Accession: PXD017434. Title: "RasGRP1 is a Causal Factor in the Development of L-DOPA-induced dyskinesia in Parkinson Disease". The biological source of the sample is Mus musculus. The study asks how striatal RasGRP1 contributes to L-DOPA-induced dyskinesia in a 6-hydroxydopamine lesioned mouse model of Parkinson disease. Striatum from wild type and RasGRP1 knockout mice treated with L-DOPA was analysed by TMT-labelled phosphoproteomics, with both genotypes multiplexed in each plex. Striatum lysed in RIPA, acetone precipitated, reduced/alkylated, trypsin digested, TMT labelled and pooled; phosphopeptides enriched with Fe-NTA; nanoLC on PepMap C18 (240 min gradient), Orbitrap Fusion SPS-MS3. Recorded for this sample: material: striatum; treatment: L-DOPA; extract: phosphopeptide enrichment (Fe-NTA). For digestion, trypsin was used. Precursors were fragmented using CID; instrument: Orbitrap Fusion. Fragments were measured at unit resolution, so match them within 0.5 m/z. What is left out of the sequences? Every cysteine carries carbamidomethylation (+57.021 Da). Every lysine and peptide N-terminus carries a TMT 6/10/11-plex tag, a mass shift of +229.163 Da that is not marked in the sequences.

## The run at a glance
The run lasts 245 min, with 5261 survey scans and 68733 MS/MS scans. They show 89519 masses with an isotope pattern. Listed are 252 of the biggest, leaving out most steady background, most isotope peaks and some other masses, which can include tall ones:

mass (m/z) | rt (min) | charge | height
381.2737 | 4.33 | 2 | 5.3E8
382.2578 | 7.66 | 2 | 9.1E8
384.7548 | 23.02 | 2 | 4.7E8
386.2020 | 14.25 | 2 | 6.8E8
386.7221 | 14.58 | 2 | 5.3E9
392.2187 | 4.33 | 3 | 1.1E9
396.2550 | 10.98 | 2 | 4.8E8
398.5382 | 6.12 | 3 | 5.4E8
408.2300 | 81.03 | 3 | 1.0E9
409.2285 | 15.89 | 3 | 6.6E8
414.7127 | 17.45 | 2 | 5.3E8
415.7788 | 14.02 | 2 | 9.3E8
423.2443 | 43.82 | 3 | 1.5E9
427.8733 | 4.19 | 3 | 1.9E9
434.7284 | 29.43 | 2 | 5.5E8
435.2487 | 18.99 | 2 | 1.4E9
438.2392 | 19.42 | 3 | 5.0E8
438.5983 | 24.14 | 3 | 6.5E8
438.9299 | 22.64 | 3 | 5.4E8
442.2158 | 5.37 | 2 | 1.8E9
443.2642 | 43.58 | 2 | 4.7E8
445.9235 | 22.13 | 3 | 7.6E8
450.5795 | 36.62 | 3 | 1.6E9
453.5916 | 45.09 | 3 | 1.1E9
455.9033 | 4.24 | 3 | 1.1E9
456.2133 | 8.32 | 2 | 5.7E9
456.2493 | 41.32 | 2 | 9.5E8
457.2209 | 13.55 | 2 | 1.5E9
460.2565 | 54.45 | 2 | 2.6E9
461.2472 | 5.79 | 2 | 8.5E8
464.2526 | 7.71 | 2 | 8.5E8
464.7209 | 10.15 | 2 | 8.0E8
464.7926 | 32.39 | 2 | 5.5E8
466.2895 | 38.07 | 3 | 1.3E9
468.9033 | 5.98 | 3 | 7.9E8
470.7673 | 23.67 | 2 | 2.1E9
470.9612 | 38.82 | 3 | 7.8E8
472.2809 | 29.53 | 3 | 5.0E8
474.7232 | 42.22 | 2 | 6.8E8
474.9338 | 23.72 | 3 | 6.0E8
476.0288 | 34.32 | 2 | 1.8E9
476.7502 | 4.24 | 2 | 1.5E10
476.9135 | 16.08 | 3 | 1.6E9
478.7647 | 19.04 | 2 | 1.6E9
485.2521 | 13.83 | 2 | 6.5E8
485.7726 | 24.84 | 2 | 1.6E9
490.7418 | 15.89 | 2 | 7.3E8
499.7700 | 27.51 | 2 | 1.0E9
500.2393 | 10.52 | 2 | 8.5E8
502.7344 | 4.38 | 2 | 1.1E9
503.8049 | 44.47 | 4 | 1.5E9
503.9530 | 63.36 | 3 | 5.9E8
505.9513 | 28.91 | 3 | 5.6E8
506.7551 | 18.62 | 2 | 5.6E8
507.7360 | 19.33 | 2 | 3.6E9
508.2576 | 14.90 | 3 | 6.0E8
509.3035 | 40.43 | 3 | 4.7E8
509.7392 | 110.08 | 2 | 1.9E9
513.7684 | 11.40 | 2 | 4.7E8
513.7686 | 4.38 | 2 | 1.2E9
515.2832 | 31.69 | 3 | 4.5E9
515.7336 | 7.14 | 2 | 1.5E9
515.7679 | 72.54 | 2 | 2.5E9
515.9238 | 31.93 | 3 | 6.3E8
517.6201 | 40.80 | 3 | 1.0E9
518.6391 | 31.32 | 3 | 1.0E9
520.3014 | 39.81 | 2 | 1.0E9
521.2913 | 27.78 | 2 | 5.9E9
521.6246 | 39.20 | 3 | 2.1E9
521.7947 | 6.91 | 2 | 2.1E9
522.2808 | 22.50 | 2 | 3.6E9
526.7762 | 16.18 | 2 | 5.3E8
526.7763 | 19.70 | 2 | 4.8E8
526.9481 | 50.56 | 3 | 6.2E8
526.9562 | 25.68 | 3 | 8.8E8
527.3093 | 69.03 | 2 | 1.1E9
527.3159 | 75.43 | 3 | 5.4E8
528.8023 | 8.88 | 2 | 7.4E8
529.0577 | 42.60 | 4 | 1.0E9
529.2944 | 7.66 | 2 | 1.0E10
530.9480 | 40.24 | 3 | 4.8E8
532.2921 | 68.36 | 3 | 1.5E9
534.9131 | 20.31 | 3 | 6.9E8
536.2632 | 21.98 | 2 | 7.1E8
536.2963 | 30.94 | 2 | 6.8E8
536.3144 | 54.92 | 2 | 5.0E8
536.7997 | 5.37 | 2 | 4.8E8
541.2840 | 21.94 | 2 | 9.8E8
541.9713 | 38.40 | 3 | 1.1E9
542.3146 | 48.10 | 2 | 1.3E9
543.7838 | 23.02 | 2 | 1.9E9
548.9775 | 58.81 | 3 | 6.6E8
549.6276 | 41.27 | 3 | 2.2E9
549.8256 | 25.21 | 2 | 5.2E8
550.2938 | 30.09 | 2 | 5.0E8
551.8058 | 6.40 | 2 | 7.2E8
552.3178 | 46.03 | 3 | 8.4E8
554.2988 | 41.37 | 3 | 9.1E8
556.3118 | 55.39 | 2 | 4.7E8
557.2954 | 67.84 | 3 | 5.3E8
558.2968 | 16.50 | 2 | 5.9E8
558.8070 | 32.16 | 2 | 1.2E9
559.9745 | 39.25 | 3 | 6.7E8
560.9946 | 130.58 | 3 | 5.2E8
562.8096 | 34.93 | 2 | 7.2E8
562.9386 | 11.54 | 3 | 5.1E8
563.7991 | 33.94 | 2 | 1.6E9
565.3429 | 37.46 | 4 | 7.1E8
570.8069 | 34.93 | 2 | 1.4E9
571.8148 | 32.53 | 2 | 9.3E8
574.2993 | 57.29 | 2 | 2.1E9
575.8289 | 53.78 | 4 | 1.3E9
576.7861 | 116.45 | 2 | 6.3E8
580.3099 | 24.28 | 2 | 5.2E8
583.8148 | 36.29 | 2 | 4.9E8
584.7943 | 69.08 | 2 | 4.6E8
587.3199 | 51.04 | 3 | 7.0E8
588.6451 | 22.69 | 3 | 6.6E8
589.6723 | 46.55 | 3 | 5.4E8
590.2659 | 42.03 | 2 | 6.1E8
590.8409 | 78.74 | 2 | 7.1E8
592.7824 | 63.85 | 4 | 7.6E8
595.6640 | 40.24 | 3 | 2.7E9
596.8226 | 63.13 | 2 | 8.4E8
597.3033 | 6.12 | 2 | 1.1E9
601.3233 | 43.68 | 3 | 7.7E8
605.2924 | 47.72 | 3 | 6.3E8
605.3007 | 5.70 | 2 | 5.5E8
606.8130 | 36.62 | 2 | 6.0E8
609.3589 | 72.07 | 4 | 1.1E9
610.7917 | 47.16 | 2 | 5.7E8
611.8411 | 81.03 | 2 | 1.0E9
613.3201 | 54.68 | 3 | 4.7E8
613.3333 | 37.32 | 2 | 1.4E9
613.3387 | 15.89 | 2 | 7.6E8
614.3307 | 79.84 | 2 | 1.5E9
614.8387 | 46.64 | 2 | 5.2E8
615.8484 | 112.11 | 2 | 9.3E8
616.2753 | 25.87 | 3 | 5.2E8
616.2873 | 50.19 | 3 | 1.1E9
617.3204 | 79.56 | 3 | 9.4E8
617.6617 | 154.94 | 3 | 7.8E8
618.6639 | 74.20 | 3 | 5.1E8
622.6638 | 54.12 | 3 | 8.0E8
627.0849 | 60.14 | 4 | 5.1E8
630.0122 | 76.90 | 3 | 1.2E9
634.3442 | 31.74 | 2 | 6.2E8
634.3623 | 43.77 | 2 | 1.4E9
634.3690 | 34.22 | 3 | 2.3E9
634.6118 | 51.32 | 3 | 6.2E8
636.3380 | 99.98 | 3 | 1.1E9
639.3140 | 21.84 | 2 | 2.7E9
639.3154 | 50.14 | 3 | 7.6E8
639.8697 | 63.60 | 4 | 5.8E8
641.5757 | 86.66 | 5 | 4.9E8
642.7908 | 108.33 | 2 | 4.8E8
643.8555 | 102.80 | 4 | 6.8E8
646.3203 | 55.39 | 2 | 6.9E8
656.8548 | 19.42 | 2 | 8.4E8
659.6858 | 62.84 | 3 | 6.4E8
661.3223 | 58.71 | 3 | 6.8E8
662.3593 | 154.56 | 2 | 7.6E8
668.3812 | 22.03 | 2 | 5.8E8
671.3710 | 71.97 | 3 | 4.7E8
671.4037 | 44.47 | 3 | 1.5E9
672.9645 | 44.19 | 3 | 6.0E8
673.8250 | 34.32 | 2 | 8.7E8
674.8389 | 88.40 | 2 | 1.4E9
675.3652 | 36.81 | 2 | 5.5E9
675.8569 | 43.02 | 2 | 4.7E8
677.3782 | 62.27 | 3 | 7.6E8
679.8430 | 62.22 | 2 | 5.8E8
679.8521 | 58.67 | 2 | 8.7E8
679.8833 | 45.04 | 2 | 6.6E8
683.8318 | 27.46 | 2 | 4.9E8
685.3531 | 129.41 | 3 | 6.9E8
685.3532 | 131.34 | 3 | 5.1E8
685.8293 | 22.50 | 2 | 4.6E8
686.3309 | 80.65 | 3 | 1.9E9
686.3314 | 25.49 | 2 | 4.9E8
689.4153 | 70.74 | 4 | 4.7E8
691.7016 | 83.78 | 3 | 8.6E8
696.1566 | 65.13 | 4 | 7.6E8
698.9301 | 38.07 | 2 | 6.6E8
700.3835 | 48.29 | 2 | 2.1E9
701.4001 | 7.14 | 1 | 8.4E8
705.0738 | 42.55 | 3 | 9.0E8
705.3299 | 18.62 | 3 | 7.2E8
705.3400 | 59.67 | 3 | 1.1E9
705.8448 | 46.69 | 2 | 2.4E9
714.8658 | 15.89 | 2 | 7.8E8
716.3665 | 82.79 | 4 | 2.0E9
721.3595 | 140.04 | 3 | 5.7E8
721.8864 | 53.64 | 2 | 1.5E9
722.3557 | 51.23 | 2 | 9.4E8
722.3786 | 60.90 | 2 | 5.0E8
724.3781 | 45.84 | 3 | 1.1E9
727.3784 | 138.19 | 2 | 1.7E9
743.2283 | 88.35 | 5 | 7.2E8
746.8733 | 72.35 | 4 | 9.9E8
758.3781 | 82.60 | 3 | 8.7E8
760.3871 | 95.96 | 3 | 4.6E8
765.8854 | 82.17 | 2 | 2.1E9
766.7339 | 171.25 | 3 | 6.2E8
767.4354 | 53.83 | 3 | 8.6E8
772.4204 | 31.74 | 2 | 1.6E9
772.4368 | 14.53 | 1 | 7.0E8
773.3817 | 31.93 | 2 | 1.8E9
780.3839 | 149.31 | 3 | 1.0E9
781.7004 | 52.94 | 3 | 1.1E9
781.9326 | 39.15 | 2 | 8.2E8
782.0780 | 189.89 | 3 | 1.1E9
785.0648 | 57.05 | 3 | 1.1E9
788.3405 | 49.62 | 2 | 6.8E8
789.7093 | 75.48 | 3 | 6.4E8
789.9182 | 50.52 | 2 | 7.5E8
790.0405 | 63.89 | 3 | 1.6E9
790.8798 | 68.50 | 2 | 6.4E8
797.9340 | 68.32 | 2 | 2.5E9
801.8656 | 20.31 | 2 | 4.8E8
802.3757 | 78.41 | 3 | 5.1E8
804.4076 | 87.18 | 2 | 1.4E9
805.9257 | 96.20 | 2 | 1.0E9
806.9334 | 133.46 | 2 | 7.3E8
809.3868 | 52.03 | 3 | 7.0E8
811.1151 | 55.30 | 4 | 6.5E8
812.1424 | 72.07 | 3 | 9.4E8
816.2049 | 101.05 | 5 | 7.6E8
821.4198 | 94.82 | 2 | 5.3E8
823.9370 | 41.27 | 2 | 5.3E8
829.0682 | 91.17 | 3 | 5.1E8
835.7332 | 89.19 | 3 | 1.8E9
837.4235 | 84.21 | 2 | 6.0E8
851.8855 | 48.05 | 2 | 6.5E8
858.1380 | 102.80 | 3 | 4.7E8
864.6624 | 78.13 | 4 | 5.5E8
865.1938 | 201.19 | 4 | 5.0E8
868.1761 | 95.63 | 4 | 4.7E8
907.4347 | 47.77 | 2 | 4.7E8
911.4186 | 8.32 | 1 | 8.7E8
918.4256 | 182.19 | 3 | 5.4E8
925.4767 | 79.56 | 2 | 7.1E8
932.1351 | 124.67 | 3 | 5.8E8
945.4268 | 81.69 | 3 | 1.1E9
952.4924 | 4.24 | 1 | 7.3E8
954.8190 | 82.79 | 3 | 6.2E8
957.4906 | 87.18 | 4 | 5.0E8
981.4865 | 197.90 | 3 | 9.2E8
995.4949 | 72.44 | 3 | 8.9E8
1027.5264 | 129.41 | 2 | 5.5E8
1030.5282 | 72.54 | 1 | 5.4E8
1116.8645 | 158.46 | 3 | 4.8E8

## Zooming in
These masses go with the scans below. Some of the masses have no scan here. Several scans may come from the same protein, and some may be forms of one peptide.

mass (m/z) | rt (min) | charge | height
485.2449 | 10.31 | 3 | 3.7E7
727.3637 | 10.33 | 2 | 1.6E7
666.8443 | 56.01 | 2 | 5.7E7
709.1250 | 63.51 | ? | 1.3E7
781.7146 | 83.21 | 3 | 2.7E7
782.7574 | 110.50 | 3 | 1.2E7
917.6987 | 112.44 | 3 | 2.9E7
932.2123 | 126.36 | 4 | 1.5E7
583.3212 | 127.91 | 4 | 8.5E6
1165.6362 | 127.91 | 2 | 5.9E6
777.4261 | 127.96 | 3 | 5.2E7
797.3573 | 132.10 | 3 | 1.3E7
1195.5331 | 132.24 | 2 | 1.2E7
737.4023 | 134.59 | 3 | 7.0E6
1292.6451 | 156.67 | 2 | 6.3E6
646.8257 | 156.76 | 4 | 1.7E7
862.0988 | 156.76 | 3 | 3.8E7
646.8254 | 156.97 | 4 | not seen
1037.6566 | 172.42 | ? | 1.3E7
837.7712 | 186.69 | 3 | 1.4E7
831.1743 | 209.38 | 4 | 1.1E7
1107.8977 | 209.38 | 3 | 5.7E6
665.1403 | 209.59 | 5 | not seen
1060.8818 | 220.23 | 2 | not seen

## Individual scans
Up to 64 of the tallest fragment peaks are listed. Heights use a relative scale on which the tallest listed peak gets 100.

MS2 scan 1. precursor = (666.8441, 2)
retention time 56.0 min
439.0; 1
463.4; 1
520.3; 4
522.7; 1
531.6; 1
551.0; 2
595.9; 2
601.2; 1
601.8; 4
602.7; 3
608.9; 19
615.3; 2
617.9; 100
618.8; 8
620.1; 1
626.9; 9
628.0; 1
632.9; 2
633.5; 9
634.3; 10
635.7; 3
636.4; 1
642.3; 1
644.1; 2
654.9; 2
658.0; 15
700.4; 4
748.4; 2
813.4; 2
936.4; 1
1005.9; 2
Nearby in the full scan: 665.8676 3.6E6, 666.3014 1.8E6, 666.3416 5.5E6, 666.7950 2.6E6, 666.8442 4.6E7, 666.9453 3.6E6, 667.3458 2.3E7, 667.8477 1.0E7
Annotated peaks: y3 +GSK at 520.3, y4 +I at 633.5, b4 at 700.4, precursor-H3PO4²⁺ at 617.9, precursor-H2O²⁺ at 658.0
Call: S[Phospho]TSDIGSK (prob. 75%); or STS[Phospho]DIGSK (prob. 15%); or ST[Phospho]SDIGSK (prob. 10%)

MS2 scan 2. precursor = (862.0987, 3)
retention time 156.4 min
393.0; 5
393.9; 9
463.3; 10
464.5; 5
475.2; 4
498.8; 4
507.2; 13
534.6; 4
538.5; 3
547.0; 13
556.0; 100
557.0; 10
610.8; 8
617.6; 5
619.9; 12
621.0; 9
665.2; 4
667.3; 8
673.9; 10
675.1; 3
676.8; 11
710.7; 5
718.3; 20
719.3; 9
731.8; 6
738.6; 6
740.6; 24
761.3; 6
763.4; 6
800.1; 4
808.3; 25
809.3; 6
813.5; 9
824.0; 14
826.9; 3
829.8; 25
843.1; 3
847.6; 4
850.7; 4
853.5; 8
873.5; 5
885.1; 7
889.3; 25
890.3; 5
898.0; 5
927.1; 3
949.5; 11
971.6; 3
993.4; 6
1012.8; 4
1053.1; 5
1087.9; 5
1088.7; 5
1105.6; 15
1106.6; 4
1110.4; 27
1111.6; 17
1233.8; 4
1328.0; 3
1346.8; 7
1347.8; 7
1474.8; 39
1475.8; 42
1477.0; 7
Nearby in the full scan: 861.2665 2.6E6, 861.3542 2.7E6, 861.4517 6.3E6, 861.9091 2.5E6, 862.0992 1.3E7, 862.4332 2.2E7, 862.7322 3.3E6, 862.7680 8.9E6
Annotated peaks: y2 +SK at 463.3, y5 +PSA at 718.3, y8 +PQS[Phospho] at 1110.4, y8²⁺ at 556.0, y9²⁺ +Q at 619.9, y10²⁺ +L at 676.8, y11²⁺ +Q at 740.6, y14²⁺ +PSI at 889.3, b5 at 808.3, b8 +PSI at 1105.6, b10²⁺ +QL at 673.9, b11 +Q at 1474.8, y7²⁺ or y8-H3PO4²⁺ at 507.2, y10-H2O²⁺ or a4 at 667.3, precursor-H3PO4³⁺ at 829.8, y5+i at 719.3, b5+i at 809.3, b8+i at 1106.6, y8+i at 1111.6, b11+i at 1475.8
Call: SNS[Phospho]PLPSIQLQPQS[Phospho]PSASK (prob. 90%); or S[Phospho]NSPLPSIQLQPQS[Phospho]PSASK (prob. 5%)

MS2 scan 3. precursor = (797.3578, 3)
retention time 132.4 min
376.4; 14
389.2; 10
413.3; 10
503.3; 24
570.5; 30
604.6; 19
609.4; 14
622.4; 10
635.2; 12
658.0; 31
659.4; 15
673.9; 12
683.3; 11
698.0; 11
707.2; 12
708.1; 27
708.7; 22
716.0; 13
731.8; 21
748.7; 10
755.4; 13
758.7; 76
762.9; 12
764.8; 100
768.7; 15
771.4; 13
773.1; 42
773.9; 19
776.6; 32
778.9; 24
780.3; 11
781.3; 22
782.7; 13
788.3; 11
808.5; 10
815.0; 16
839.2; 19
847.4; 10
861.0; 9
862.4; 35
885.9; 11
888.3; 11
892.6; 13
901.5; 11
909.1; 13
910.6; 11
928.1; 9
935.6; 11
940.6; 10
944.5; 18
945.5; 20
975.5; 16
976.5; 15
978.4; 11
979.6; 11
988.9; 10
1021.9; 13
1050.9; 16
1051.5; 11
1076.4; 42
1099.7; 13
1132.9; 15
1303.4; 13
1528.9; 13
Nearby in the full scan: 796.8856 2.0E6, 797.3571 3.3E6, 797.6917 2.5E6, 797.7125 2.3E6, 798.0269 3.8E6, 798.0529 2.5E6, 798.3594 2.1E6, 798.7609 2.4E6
Annotated peaks: y3 +VDR at 389.2, y4 +N at 503.3, y7 +EET at 862.4, y8 +I at 975.5, y10²⁺ +EI at 609.4, y11²⁺ +P at 658.0, y13²⁺ +TE at 773.1, y16²⁺ +GYD at 940.6, b7 at 1076.4, b14²⁺ at 944.5, b2-H3PO4 at 413.3, b7-H3PO4 at 978.4, b10-H3PO4²⁺ at 659.4, b11-H3PO4²⁺ at 716.0, b14-H2O²⁺ at 935.6, b17-H2O²⁺ at 1099.7, precursor-H3PO4³⁺ at 764.8
Call: NS[Phospho]GYDTEPEIIEETNVDR (prob. 90%); or NSGYDT[Phospho]EPEIIEETNVDR (prob. 5%)

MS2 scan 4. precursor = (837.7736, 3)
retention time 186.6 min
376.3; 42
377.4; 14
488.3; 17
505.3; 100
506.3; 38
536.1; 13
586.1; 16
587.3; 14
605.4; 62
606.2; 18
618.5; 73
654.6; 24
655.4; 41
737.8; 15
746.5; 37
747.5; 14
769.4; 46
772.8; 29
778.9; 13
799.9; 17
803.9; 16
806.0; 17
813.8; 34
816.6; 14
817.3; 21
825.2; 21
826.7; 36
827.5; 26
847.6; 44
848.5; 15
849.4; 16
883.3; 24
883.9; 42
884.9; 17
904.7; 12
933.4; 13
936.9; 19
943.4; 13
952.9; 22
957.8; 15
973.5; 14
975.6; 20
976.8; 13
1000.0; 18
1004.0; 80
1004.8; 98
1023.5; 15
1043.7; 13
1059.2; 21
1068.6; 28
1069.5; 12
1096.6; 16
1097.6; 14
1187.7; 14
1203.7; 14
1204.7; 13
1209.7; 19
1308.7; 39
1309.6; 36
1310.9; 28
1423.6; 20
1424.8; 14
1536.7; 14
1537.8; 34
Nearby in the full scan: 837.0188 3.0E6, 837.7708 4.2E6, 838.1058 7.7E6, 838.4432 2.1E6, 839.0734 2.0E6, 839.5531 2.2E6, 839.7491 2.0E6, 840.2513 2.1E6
Annotated peaks: y1 +K at 376.3, y2 +E at 505.3, y3 +L at 618.5, y4 +Q at 746.5, y5 +T at 847.6, y6 +Q at 975.6, y8 +DI at 1203.7, y15²⁺ at 1000.0, b8 at 1096.6, b9 +L at 1209.7, b9²⁺ at 605.4, b10 +V at 1308.7, b11 +D at 1423.6, b12 +I at 1536.7, b14²⁺ +QT at 883.9, b16²⁺ +QL at 1004.0, b17²⁺ +E at 1068.6, y2-NH3 or y6²⁺ at 488.3, y1+i at 377.4, y2+i at 506.3, y4+i at 747.5, y5+i at 848.5, b8+i at 1097.6, y8+i at 1204.7, b10+i at 1309.6
Call: GPETS[Phospho]SLDLVDIQTQLEK (prob. 40%); or GPETSS[Phospho]LDLVDIQTQLEK (prob. 35%); or GPET[Phospho]SSLDLVDIQTQLEK (prob. 25%)

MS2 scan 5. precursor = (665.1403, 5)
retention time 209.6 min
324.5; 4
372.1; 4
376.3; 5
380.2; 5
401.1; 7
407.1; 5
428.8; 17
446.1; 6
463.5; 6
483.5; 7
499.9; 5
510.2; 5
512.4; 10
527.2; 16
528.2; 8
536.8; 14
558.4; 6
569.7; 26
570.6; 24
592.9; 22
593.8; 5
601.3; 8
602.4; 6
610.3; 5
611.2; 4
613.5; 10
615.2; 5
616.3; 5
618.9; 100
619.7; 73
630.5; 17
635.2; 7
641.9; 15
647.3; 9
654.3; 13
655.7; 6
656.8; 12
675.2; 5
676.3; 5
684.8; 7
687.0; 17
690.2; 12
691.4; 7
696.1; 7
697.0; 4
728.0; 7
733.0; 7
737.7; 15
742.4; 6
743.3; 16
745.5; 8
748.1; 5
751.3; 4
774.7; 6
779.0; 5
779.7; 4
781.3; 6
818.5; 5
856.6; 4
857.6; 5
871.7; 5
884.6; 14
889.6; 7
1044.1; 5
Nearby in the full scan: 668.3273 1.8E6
Annotated peaks: y1 +K at 376.3, y4 +PSS at 647.3, y9²⁺ at 618.9, b5 at 743.3, b6²⁺ +L at 428.8, b11²⁺ at 687.0, y9-H3PO4²⁺ at 569.7
Call: EAEALLQSMGLTTDSPIVPPPMS[Phospho]PSSK (prob. 90%)

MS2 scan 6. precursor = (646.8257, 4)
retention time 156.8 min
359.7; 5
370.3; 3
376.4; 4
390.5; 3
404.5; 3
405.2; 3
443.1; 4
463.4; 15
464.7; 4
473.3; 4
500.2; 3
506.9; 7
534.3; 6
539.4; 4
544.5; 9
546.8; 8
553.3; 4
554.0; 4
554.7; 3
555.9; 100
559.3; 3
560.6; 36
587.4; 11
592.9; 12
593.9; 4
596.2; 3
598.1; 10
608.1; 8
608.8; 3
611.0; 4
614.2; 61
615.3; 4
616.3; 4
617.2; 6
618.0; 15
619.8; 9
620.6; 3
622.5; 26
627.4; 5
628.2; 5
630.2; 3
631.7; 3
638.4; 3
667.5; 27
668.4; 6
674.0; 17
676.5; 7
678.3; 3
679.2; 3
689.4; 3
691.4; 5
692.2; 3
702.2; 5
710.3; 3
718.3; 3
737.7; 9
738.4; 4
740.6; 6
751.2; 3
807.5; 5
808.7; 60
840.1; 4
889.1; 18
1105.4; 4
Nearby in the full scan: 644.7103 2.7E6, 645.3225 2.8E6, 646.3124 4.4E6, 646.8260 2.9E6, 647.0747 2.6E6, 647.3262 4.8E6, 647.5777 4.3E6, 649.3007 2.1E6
The same neutral mass as scan 2, in a different charge state and at about the same time. Shared peaks include scan 2's b10²⁺, y2, y5, y8²⁺, y9²⁺, y10²⁺, y11²⁺ and y14²⁺.
Annotated peaks: y1 +K at 376.4, y2 +S at 463.4, y3 +A at 534.3, y5 +PS at 718.3, y8²⁺ +PQS[Phospho] at 555.9, y9²⁺ +Q at 619.8, y10²⁺ +L at 676.5, y11²⁺ +Q at 740.6, y14²⁺ +PSI at 889.1, b3 +SNS[Phospho] at 598.1, b10²⁺ at 674.0, y10-H3PO4²⁺ at 627.4, b5-H3PO4 at 710.3, b6-H3PO4 at 807.5, b12-H3PO4²⁺ or b11²⁺ at 737.7, precursor-H3PO4⁴⁺ at 622.5
Call: SNS[Phospho]PLPSIQLQPQS[Phospho]PSASK (prob. 80%); or S[Phospho]NSPLPSIQLQPQS[Phospho]PSASK (prob. 15%)

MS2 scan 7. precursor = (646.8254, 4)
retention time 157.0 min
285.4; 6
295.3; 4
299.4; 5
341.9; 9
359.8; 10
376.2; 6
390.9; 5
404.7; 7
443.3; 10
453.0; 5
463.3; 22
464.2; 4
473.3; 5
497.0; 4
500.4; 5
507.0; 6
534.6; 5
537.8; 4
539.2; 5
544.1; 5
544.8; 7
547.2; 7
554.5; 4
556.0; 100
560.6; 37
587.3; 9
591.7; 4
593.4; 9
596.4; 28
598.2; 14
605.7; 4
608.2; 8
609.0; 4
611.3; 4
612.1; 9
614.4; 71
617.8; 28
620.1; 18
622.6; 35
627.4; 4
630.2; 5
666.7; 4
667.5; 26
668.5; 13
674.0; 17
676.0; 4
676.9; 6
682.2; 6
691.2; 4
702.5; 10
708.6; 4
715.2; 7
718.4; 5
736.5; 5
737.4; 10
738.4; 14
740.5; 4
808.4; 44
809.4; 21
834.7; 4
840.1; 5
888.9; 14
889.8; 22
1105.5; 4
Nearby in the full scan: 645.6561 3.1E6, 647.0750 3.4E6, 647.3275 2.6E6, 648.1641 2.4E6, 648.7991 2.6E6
The same neutral mass as scan 2, at another charge. Recurring here: that scan's b8, b10²⁺, y2, y5, y8²⁺, y9²⁺, y11²⁺ and y14²⁺.
Annotated peaks: y1 +K at 376.2, y2 +S at 463.3, y5 +PSA at 718.4, y5²⁺ at 359.8, y6²⁺ +S[Phospho] at 443.3, y8²⁺ +PQ at 556.0, y9²⁺ +Q at 620.1, y11²⁺ +QL at 740.5, y14²⁺ +PSI at 888.9, b3 +SNS[Phospho] at 598.2, b5 +PL at 808.4, b8 +PSI at 1105.5, b9²⁺ +Q at 617.8, b10²⁺ +L at 674.0, y10-H3PO4²⁺ at 627.4, y10-H2O²⁺ at 667.5, y14-H3PO4²⁺ at 840.1, b12-H3PO4²⁺ at 737.4, precursor-H3PO4⁴⁺ at 622.6, y2+i at 464.2, b5+i at 809.4
Call: SNS[Phospho]PLPSIQLQPQS[Phospho]PSASK (prob. 80%); or S[Phospho]NSPLPSIQLQPQS[Phospho]PSASK (prob. 15%)

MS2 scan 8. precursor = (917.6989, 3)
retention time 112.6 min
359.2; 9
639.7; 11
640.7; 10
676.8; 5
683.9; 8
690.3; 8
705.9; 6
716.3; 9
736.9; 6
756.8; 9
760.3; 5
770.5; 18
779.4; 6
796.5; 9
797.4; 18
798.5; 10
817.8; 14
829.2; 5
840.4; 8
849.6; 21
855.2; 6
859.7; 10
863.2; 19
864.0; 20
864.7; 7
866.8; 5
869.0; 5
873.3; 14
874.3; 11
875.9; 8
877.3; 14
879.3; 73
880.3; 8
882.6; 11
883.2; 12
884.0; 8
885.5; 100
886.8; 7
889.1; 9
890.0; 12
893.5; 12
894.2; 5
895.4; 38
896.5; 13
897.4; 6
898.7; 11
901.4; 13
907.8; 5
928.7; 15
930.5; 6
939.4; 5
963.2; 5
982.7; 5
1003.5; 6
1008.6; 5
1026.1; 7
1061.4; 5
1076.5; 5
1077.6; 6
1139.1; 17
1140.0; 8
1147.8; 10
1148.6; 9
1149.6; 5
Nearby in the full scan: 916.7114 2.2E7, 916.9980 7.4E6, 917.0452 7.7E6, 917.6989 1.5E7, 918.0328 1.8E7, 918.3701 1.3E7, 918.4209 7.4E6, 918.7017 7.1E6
Annotated peaks: y8 at 895.4, y18³⁺ at 716.3, b5 at 882.6, b6 +G at 939.4, b7 +H at 1076.5, b10²⁺ +SDT at 690.3, b11²⁺ +C at 770.5, y9-H2O at 1008.6, y16-H3PO4²⁺ at 886.8, y3 or b1 at 359.2, y9-H3PO4 or b13²⁺ at 928.7, precursor-H3PO4³⁺ at 885.5, y8+i at 896.5
Call: ECSEFGHSDTCWMPGQSS[Phospho]PSR (prob. 65%); or ECSEFGHSDTCWMPGQS[Phospho]SPSR (prob. 15%); or ECSEFGHSDTCWMPGQSSPS[Phospho]R (prob. 15%)

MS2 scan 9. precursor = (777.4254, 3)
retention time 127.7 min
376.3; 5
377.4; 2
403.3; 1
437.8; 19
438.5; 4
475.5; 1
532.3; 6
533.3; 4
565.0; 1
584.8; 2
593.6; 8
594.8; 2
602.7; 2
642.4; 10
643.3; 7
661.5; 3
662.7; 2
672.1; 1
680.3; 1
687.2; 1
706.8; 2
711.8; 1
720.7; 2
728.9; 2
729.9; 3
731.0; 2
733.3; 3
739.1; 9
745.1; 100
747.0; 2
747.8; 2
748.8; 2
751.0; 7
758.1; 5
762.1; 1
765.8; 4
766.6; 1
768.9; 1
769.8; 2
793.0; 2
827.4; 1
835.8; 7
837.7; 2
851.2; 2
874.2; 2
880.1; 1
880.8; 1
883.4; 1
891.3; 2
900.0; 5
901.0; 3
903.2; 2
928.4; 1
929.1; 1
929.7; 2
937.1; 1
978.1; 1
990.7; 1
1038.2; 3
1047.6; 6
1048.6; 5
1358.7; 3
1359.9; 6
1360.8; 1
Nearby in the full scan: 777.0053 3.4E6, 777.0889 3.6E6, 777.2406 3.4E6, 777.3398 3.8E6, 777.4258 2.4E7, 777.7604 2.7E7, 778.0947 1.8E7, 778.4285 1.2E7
Annotated peaks: y1 +K at 376.3, y3 +GV at 532.3, y4 +E at 661.5, y8 at 1047.6, y11 +PVD at 1358.7, b6²⁺ at 584.8, b7²⁺ +D at 642.4, b12²⁺ at 900.0, b7-H3PO4²⁺ at 593.6, b10-H3PO4²⁺ at 729.9, b12-H3PO4²⁺ at 851.2, precursor-H3PO4³⁺ at 745.1, y1+i at 377.4, y8+i at 1048.6
Call: MSKS[Phospho]PVDSSVLEGVK (prob. 95%)

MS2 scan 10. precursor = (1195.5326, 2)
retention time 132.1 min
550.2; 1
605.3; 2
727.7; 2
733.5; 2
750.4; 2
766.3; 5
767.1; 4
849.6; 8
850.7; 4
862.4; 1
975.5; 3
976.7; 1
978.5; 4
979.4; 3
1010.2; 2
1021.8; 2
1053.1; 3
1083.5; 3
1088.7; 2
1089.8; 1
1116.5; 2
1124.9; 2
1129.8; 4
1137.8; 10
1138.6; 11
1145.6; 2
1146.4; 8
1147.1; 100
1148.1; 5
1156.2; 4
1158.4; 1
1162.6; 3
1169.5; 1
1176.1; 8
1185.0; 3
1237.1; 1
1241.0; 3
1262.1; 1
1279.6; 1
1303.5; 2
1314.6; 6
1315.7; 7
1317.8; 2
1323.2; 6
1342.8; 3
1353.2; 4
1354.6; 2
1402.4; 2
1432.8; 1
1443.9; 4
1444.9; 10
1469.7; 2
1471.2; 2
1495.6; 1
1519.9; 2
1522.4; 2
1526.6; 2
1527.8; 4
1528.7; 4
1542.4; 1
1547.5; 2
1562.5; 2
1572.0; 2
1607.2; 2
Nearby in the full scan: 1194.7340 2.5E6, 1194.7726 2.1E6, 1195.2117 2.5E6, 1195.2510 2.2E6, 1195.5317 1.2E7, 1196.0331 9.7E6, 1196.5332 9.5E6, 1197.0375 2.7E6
Annotated peaks: y6 at 733.5, y8 +IE at 975.5, y11 +PEI at 1314.6, y12 +E at 1443.9, b5 at 766.3, b11 at 1528.7, y13-H3PO4 at 1526.6, b6-H3PO4 at 849.6, b7-H3PO4 at 978.5, b10-H3PO4 at 1317.8, b6-H3PO4+i at 850.7, y8+i at 976.7, b7-H3PO4+i at 979.4
Call: NSGYDT[Phospho]EPEIIEETNVDR (prob. 90%)

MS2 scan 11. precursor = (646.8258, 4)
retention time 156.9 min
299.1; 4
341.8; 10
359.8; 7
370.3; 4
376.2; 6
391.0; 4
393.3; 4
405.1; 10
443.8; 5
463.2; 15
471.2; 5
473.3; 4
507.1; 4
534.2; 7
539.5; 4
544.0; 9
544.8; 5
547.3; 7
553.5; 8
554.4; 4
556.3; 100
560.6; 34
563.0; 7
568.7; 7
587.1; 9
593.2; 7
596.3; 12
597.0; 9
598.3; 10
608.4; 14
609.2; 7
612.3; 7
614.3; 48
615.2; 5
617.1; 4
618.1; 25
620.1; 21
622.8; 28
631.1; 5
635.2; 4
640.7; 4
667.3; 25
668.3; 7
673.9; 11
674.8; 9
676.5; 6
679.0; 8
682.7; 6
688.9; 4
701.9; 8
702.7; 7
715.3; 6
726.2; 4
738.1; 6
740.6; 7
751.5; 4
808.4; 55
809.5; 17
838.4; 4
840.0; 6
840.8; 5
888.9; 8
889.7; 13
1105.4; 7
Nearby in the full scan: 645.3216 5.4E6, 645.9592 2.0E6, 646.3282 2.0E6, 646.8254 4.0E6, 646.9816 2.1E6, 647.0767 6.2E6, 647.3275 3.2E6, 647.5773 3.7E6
Same neutral mass as scan 2, at another charge and at about the same time. Recurring here: scan 2's b5, b10²⁺, y2, y9²⁺, y10²⁺, y11²⁺ and y14²⁺.
Annotated peaks: y1 +K at 376.2, y2 +S at 463.2, y3 +A at 534.2, y9²⁺ at 620.1, y10²⁺ +L at 676.5, y11²⁺ +Q at 740.6, y14²⁺ +PSI at 888.9, b3 +SNS[Phospho] at 598.3, b5 +PL at 808.4, b8²⁺ +PSI at 553.5, b10²⁺ +QL at 673.9, y14-H3PO4²⁺ at 840.0, b9-H2O²⁺ at 608.4, b11-H3PO4²⁺ at 688.9, a4 or y10-H2O²⁺ at 667.3, precursor-H3PO4⁴⁺ at 622.8, b5+i at 809.5
Call: SNS[Phospho]PLPSIQLQPQS[Phospho]PSASK (prob. 85%); or S[Phospho]NSPLPSIQLQPQS[Phospho]PSASK (prob. 5%)

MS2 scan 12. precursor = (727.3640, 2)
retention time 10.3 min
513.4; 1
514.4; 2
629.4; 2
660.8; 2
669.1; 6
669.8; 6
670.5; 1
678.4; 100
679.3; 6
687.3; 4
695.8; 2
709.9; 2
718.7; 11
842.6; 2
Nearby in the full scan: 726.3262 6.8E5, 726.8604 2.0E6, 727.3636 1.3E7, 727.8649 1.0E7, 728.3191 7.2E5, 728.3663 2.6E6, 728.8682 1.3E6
Annotated peaks: b3-H3PO4 at 514.4, precursor-H3PO4²⁺ at 678.4, precursor-H2O²⁺ at 718.7
Call: TNS[Phospho]TNNHK (prob. 55%); or T[Phospho]NSTNNHK (prob. 30%)

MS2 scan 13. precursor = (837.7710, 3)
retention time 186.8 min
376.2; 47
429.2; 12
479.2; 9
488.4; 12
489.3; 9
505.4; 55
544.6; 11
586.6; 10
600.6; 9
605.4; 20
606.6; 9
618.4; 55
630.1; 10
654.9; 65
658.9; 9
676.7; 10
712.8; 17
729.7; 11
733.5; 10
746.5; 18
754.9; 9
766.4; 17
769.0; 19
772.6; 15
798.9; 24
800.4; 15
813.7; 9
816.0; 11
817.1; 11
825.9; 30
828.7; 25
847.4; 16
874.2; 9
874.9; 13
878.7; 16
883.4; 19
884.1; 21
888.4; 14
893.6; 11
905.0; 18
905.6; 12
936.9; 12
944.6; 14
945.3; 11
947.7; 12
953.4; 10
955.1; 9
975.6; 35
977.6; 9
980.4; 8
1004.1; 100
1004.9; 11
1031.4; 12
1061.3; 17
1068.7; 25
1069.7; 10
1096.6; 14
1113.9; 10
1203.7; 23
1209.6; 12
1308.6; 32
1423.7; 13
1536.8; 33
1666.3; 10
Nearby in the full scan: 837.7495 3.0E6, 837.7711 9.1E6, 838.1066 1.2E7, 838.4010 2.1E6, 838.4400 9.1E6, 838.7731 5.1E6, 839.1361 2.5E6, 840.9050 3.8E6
Annotated peaks: y1 +K at 376.2, y2 +E at 505.4, y3 +L at 618.4, y4 +Q at 746.5, y5 +T at 847.4, y6 +Q at 975.6, y8 +DI at 1203.7, y11²⁺ +DLV at 766.4, b9 at 1209.6, b9²⁺ at 605.4, b10 +V at 1308.6, b10²⁺ at 654.9, b11 +D at 1423.7, b11²⁺ at 712.8, b12 +I at 1536.8, b12²⁺ at 769.0, b15²⁺ +QTQ at 947.7, b16²⁺ +L at 1004.1, b17²⁺ +E at 1068.7, b16-H3PO4²⁺ at 955.1, a7 at 953.4, y6²⁺ or y2-NH3 at 488.4, b14²⁺ or b7-H3PO4 at 883.4
Call: GPETS[Phospho]SLDLVDIQTQLEK (prob. 40%); or GPETSS[Phospho]LDLVDIQTQLEK (prob. 35%); or GPET[Phospho]SSLDLVDIQTQLEK (prob. 25%)

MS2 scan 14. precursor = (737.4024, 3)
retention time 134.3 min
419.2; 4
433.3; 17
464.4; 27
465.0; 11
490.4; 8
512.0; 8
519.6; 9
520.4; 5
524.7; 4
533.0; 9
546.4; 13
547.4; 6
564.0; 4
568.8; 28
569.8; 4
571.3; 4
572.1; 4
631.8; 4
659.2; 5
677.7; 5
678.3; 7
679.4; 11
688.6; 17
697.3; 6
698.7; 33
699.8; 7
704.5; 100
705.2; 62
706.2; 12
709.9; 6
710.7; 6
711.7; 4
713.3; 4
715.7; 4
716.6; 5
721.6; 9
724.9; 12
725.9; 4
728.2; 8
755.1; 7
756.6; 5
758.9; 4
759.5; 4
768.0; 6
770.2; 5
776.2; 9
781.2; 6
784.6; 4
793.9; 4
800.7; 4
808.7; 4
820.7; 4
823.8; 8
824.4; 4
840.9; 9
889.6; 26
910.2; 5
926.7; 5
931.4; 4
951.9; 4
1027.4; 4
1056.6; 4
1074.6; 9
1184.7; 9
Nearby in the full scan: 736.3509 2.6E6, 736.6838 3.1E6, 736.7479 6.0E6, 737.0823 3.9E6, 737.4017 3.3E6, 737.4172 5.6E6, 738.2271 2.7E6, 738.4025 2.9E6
Annotated peaks: y2 +GK at 433.3, y3 +L at 546.4, y8 at 1074.6, b8²⁺ at 568.8, b12²⁺ at 776.2, b14²⁺ +LL at 889.6, b10-H2O²⁺ at 688.6, b14-H3PO4²⁺ at 840.9, precursor-H3PO4³⁺ at 704.5, y3+i at 547.4
Call: GRS[Phospho]LNIADQEGTLLGK (prob. 95%)

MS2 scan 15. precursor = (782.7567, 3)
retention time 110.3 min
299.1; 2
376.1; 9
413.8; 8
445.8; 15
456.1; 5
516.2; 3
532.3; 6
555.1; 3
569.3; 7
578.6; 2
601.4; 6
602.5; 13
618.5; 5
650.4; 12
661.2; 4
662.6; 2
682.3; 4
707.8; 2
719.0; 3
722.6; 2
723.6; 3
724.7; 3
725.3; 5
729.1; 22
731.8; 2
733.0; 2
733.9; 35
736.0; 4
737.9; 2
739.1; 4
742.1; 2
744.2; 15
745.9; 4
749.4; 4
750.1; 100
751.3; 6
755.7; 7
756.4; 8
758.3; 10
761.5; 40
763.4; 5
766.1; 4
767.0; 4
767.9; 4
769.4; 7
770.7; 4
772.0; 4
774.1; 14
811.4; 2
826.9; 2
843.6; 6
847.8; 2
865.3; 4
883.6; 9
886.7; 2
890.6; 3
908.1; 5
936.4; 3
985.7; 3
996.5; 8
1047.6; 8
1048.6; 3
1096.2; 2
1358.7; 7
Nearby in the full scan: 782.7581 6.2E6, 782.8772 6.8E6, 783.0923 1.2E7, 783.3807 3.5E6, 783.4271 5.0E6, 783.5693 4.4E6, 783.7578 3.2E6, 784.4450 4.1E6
Against scan 9, this peptide measures about 15.99 Da heavier. Recurring here: scan 9's y1, y3, y8 and y11. Shifted by that mass, divided by the ion's charge: that scan's b7²⁺ to 650.4, b12²⁺ to 908.1.
Annotated peaks: y1 +K at 376.1, y3 +GV at 532.3, y8 at 1047.6, y11 +PVD at 1358.7, y12²⁺ +S[Phospho] at 763.4, b7²⁺ at 650.4, b11²⁺ at 843.6, b12²⁺ +E at 908.1, b4-H3PO4 at 890.6, b4-H3PO4²⁺ at 445.8, b7-H3PO4²⁺ at 601.4, b9-NH3²⁺ at 729.1, b10-H3PO4²⁺ at 737.9, precursor-H3PO4³⁺ at 750.1, y8+i at 1048.6
Call: M[Oxidation]SKS[Phospho]PVDSSVLEGVK (prob. 98%)

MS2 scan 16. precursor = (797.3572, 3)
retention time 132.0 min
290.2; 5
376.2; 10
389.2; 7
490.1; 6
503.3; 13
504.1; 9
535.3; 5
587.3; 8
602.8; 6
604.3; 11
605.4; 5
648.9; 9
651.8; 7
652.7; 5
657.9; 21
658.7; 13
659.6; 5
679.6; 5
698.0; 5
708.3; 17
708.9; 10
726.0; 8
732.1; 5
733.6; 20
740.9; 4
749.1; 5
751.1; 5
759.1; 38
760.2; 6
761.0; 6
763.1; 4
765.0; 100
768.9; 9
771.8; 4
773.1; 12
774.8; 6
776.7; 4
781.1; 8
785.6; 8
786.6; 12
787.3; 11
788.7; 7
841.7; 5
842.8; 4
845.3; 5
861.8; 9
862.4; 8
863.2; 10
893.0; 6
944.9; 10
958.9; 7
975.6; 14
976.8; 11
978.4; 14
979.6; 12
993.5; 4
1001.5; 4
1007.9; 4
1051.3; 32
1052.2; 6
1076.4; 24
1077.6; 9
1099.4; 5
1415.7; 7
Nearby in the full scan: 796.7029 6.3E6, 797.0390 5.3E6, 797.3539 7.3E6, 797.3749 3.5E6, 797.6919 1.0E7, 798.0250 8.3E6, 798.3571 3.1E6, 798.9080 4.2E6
Same precursor as scan 3 and at about the same time. Shared peaks include scan 3's b7, y3, y4, y7, y8, y11²⁺ and y13²⁺.
Annotated peaks: y2 +DR at 290.2, y3 +V at 389.2, y4 +N at 503.3, y5 +T at 604.3, y7 +EE at 862.4, y8 +I at 975.6, y11²⁺ +PEI at 657.9, y13²⁺ +TE at 773.1, b7 at 1076.4, b9²⁺ +PE at 651.8, b10 +I at 1415.7, b10²⁺ at 708.3, b15²⁺ at 1001.5, b16²⁺ +V at 1051.3, y11-H2O²⁺ at 648.9, b7-H3PO4 at 978.4, b9-H3PO4²⁺ at 602.8, y5-NH3 or b8²⁺ at 587.3, y5+i at 605.4, b7+i at 1077.6
Call: NS[Phospho]GYDTEPEIIEETNVDR (prob. 70%); or NSGY[Phospho]DTEPEIIEETNVDR (prob. 15%); or NSGYDT[Phospho]EPEIIEETNVDR (prob. 10%)

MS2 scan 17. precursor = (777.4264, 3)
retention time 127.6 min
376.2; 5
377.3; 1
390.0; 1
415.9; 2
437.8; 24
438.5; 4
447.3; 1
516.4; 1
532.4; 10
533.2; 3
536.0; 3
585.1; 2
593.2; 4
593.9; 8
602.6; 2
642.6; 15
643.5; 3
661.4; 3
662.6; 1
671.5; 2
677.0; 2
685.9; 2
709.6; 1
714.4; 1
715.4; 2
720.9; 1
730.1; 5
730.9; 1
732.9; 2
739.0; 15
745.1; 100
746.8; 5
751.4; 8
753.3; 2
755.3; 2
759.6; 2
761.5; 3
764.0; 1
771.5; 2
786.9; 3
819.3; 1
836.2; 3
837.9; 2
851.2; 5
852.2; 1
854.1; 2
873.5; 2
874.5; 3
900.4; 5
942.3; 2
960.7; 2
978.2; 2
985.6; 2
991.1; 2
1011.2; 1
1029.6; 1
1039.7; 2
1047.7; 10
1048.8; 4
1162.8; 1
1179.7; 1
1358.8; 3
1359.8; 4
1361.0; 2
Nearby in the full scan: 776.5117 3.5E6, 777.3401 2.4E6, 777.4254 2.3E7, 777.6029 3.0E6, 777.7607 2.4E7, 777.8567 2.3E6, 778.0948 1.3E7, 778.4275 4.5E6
The same precursor as scan 9 and at about the same time. The peaks in common include that scan's b7²⁺, y1, y3, y4, y8 and y11.
Annotated peaks: y1 +K at 376.2, y3 +GV at 532.4, y4 +E at 661.4, y7 +SVL at 960.7, y8 +S at 1047.7, y11 +PVD at 1358.8, b7²⁺ at 642.6, b4-H3PO4 at 874.5, b6-H3PO4²⁺ at 536.0, b7-H3PO4²⁺ at 593.2, b9-H3PO4 at 1359.8, b10-H3PO4²⁺ at 730.1, b11-H3PO4²⁺ at 786.9, b12-H3PO4²⁺ at 851.2, b4-H3PO4²⁺ or y6²⁺ at 437.8, precursor-H3PO4³⁺ at 745.1, precursor-H2O³⁺ at 771.5, y1+i at 377.3, y3+i at 533.2, y8+i at 1048.8
Call: MSKS[Phospho]PVDSSVLEGVK (prob. 95%)

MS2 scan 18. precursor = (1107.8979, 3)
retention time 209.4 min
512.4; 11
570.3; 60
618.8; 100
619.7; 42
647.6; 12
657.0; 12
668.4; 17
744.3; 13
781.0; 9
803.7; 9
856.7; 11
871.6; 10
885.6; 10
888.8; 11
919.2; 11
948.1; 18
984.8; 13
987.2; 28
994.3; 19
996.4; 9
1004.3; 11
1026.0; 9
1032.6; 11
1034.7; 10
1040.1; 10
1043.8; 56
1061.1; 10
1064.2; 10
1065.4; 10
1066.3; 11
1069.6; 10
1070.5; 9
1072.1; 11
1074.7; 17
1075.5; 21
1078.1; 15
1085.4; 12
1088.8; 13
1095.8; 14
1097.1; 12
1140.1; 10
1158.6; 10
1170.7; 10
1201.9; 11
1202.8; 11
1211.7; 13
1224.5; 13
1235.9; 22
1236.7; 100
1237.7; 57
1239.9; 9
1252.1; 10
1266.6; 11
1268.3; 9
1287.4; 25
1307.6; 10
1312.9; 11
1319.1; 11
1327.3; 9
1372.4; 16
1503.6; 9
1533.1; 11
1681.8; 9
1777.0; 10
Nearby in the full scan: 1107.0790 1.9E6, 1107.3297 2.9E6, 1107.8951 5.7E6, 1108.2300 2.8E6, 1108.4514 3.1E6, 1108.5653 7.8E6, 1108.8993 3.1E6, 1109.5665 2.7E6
Annotated peaks: y4 at 647.6, y9 at 1236.7, y9²⁺ at 618.8, y10²⁺ +V at 668.4, b6 at 856.7, b7 +Q at 984.8, b15 at 1777.0, b17²⁺ +PI at 994.3, b18²⁺ +V at 1043.8, b18-H2O²⁺ at 1034.7, y9-H3PO4²⁺ or y8²⁺ at 570.3, precursor-H3PO4³⁺ at 1075.5, y9+i at 1237.7
Call: EAEALLQSMGLTTDSPIVPPPMS[Phospho]PSSK (prob. 85%)

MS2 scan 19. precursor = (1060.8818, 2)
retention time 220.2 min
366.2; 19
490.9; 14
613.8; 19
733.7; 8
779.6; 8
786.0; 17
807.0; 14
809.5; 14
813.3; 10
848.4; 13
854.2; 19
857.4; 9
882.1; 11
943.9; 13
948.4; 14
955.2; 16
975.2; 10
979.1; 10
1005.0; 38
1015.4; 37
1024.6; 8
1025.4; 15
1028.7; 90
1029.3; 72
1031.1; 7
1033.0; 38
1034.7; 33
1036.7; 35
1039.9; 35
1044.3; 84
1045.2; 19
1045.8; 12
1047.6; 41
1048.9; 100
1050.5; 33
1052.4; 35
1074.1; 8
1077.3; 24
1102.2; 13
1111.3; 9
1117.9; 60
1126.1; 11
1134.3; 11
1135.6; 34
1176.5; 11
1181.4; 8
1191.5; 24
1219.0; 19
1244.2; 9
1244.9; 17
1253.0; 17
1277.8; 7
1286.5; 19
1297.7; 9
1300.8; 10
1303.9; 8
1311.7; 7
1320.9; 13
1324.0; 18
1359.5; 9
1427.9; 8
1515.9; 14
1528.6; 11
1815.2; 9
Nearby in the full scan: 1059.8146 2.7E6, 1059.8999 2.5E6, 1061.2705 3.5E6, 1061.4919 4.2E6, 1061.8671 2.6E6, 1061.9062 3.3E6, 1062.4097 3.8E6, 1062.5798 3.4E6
Annotated peaks: nothing assigned
Call: unknown

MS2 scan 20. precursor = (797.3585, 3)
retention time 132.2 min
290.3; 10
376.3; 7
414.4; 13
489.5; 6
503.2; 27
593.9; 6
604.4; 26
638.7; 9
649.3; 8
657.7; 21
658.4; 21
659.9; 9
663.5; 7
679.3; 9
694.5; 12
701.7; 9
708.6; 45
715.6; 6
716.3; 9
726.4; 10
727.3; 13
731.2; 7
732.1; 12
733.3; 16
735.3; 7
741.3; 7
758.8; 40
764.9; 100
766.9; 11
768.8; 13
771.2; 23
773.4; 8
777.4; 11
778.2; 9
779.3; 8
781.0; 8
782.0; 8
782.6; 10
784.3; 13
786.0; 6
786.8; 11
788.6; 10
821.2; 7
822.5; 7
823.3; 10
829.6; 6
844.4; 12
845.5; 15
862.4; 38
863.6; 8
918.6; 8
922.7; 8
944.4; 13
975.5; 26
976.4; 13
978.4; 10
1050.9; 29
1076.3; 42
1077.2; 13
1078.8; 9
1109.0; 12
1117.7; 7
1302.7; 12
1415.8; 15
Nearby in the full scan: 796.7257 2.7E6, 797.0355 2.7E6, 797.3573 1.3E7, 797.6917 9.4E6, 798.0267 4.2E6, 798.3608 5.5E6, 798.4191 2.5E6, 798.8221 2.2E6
Same precursor as scan 3 and at about the same time. A modification may sit on another residue here, which would move the fragments between the two sites. Recurring here: scan 3's b7, b14²⁺, y4, y7, y8 and y11²⁺.
Annotated peaks: y2 +DR at 290.3, y4 +NV at 503.2, y5 +T at 604.4, y6 +E at 733.3, y7 +E at 862.4, y8 +I at 975.5, y11²⁺ +PEI at 657.7, b4 at 731.2, b7 +DTE at 1076.3, b9 +PE at 1302.7, b10²⁺ +I at 708.6, b11²⁺ +I at 764.9, b12²⁺ +E at 829.6, b14²⁺ +ET at 944.4, b16²⁺ +NV at 1050.9, y6-H2O at 715.6, y6-NH3 at 716.3, y7-H2O at 844.4, y7-NH3 at 845.5, y7+i at 863.6, y8+i at 976.4, b7+i at 1077.2
Call: NSGY[Phospho]DTEPEIIEETNVDR (prob. 80%); or NS[Phospho]GYDTEPEIIEETNVDR (prob. 15%)

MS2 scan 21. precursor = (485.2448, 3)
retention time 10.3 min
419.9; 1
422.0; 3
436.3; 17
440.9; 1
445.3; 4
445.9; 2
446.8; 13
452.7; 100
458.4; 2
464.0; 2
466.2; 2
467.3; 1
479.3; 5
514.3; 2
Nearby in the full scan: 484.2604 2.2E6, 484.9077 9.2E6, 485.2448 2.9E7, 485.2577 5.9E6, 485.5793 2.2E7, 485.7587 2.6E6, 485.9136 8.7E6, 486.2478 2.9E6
Annotated peaks: y5²⁺ at 422.0, b2 +TN at 445.3, precursor-H3PO4³⁺ at 452.7, precursor-H2O³⁺ at 479.3
Call: TNS[Phospho]TNNHK (prob. 65%); or TNST[Phospho]NNHK (prob. 20%); or T[Phospho]NSTNNHK (prob. 5%)

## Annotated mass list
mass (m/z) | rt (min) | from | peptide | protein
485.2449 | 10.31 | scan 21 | TNS[Phospho]TNNHK (site uncertain) | Nptn
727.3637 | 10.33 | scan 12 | TNS[Phospho]TNNHK (site uncertain) | Nptn
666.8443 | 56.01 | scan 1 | S[Phospho]TSDIGSK (site uncertain) | RIKEN cDNA D430041D05 gene (A0A2R8VKG2)
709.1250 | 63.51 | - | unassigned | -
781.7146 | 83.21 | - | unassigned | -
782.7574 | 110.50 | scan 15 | M[Oxidation]SKS[Phospho]PVDSSVLEGVK | Pex5l
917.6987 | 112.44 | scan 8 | ECSEFGHSDTCWMPGQSS[Phospho]PSR (site uncertain) | Pcdh1
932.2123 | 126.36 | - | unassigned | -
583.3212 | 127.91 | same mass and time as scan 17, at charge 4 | MSKS[Phospho]PVDSSVLEGVK | Pex5l
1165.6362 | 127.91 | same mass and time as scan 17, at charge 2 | MSKS[Phospho]PVDSSVLEGVK | Pex5l
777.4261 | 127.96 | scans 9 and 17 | MSKS[Phospho]PVDSSVLEGVK | Pex5l
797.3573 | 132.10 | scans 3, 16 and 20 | NS[Phospho]GYDTEPEIIEETNVDR (site uncertain) | RIKEN cDNA D430041D05 gene (A0A2R8VKG2)
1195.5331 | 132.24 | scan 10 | NSGYDT[Phospho]EPEIIEETNVDR | RIKEN cDNA D430041D05 gene (A0A2R8VKG2)
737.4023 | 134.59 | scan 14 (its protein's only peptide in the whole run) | GRS[Phospho]LNIADQEGTLLGK | Sugp2 (rests on one peptide)
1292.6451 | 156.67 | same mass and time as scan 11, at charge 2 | SNS[Phospho]PLPSIQLQPQS[Phospho]PSASK (site uncertain) | Pcdh1
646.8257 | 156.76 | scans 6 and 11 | SNS[Phospho]PLPSIQLQPQS[Phospho]PSASK (site uncertain) | Pcdh1
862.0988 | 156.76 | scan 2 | SNS[Phospho]PLPSIQLQPQS[Phospho]PSASK (site uncertain) | Pcdh1
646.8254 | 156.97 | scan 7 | SNS[Phospho]PLPSIQLQPQS[Phospho]PSASK (site uncertain) | Pcdh1
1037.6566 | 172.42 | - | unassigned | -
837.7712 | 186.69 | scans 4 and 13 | GPETS[Phospho]SLDLVDIQTQLEK (site uncertain) | Pex5l
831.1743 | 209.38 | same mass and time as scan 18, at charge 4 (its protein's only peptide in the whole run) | EAEALLQSMGLTTDSPIVPPPMS[Phospho]PSSK | Dync1i2 (rests on one peptide)
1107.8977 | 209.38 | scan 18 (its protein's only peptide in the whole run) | EAEALLQSMGLTTDSPIVPPPMS[Phospho]PSSK | Dync1i2 (rests on one peptide)
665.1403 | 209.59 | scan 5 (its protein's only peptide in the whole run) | EAEALLQSMGLTTDSPIVPPPMS[Phospho]PSSK | Dync1i2 (rests on one peptide)
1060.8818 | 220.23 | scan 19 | unassigned | -

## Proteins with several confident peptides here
- Scans 1, 3, 10, 16 and 20: 2 peptides of RIKEN cDNA D430041D05 gene (D430041D05Rik, A0A2R8VKG2). These scans cover residues 1752-1769 and 1907-1914 of its 2099 residues.
- Scans 2, 6, 7, 8 and 11: 2 peptides of Protocadherin 1 (Pcdh1, F7BJK1). These scans cover residues 810-828 and 962-982 of its 1077 residues.
- Scans 4, 9, 13, 15 and 17: 2 peptides of PEX5-related protein (Pex5l, D3YYH0). These scans cover residues 124-141 and 409-423 of its 591 residues.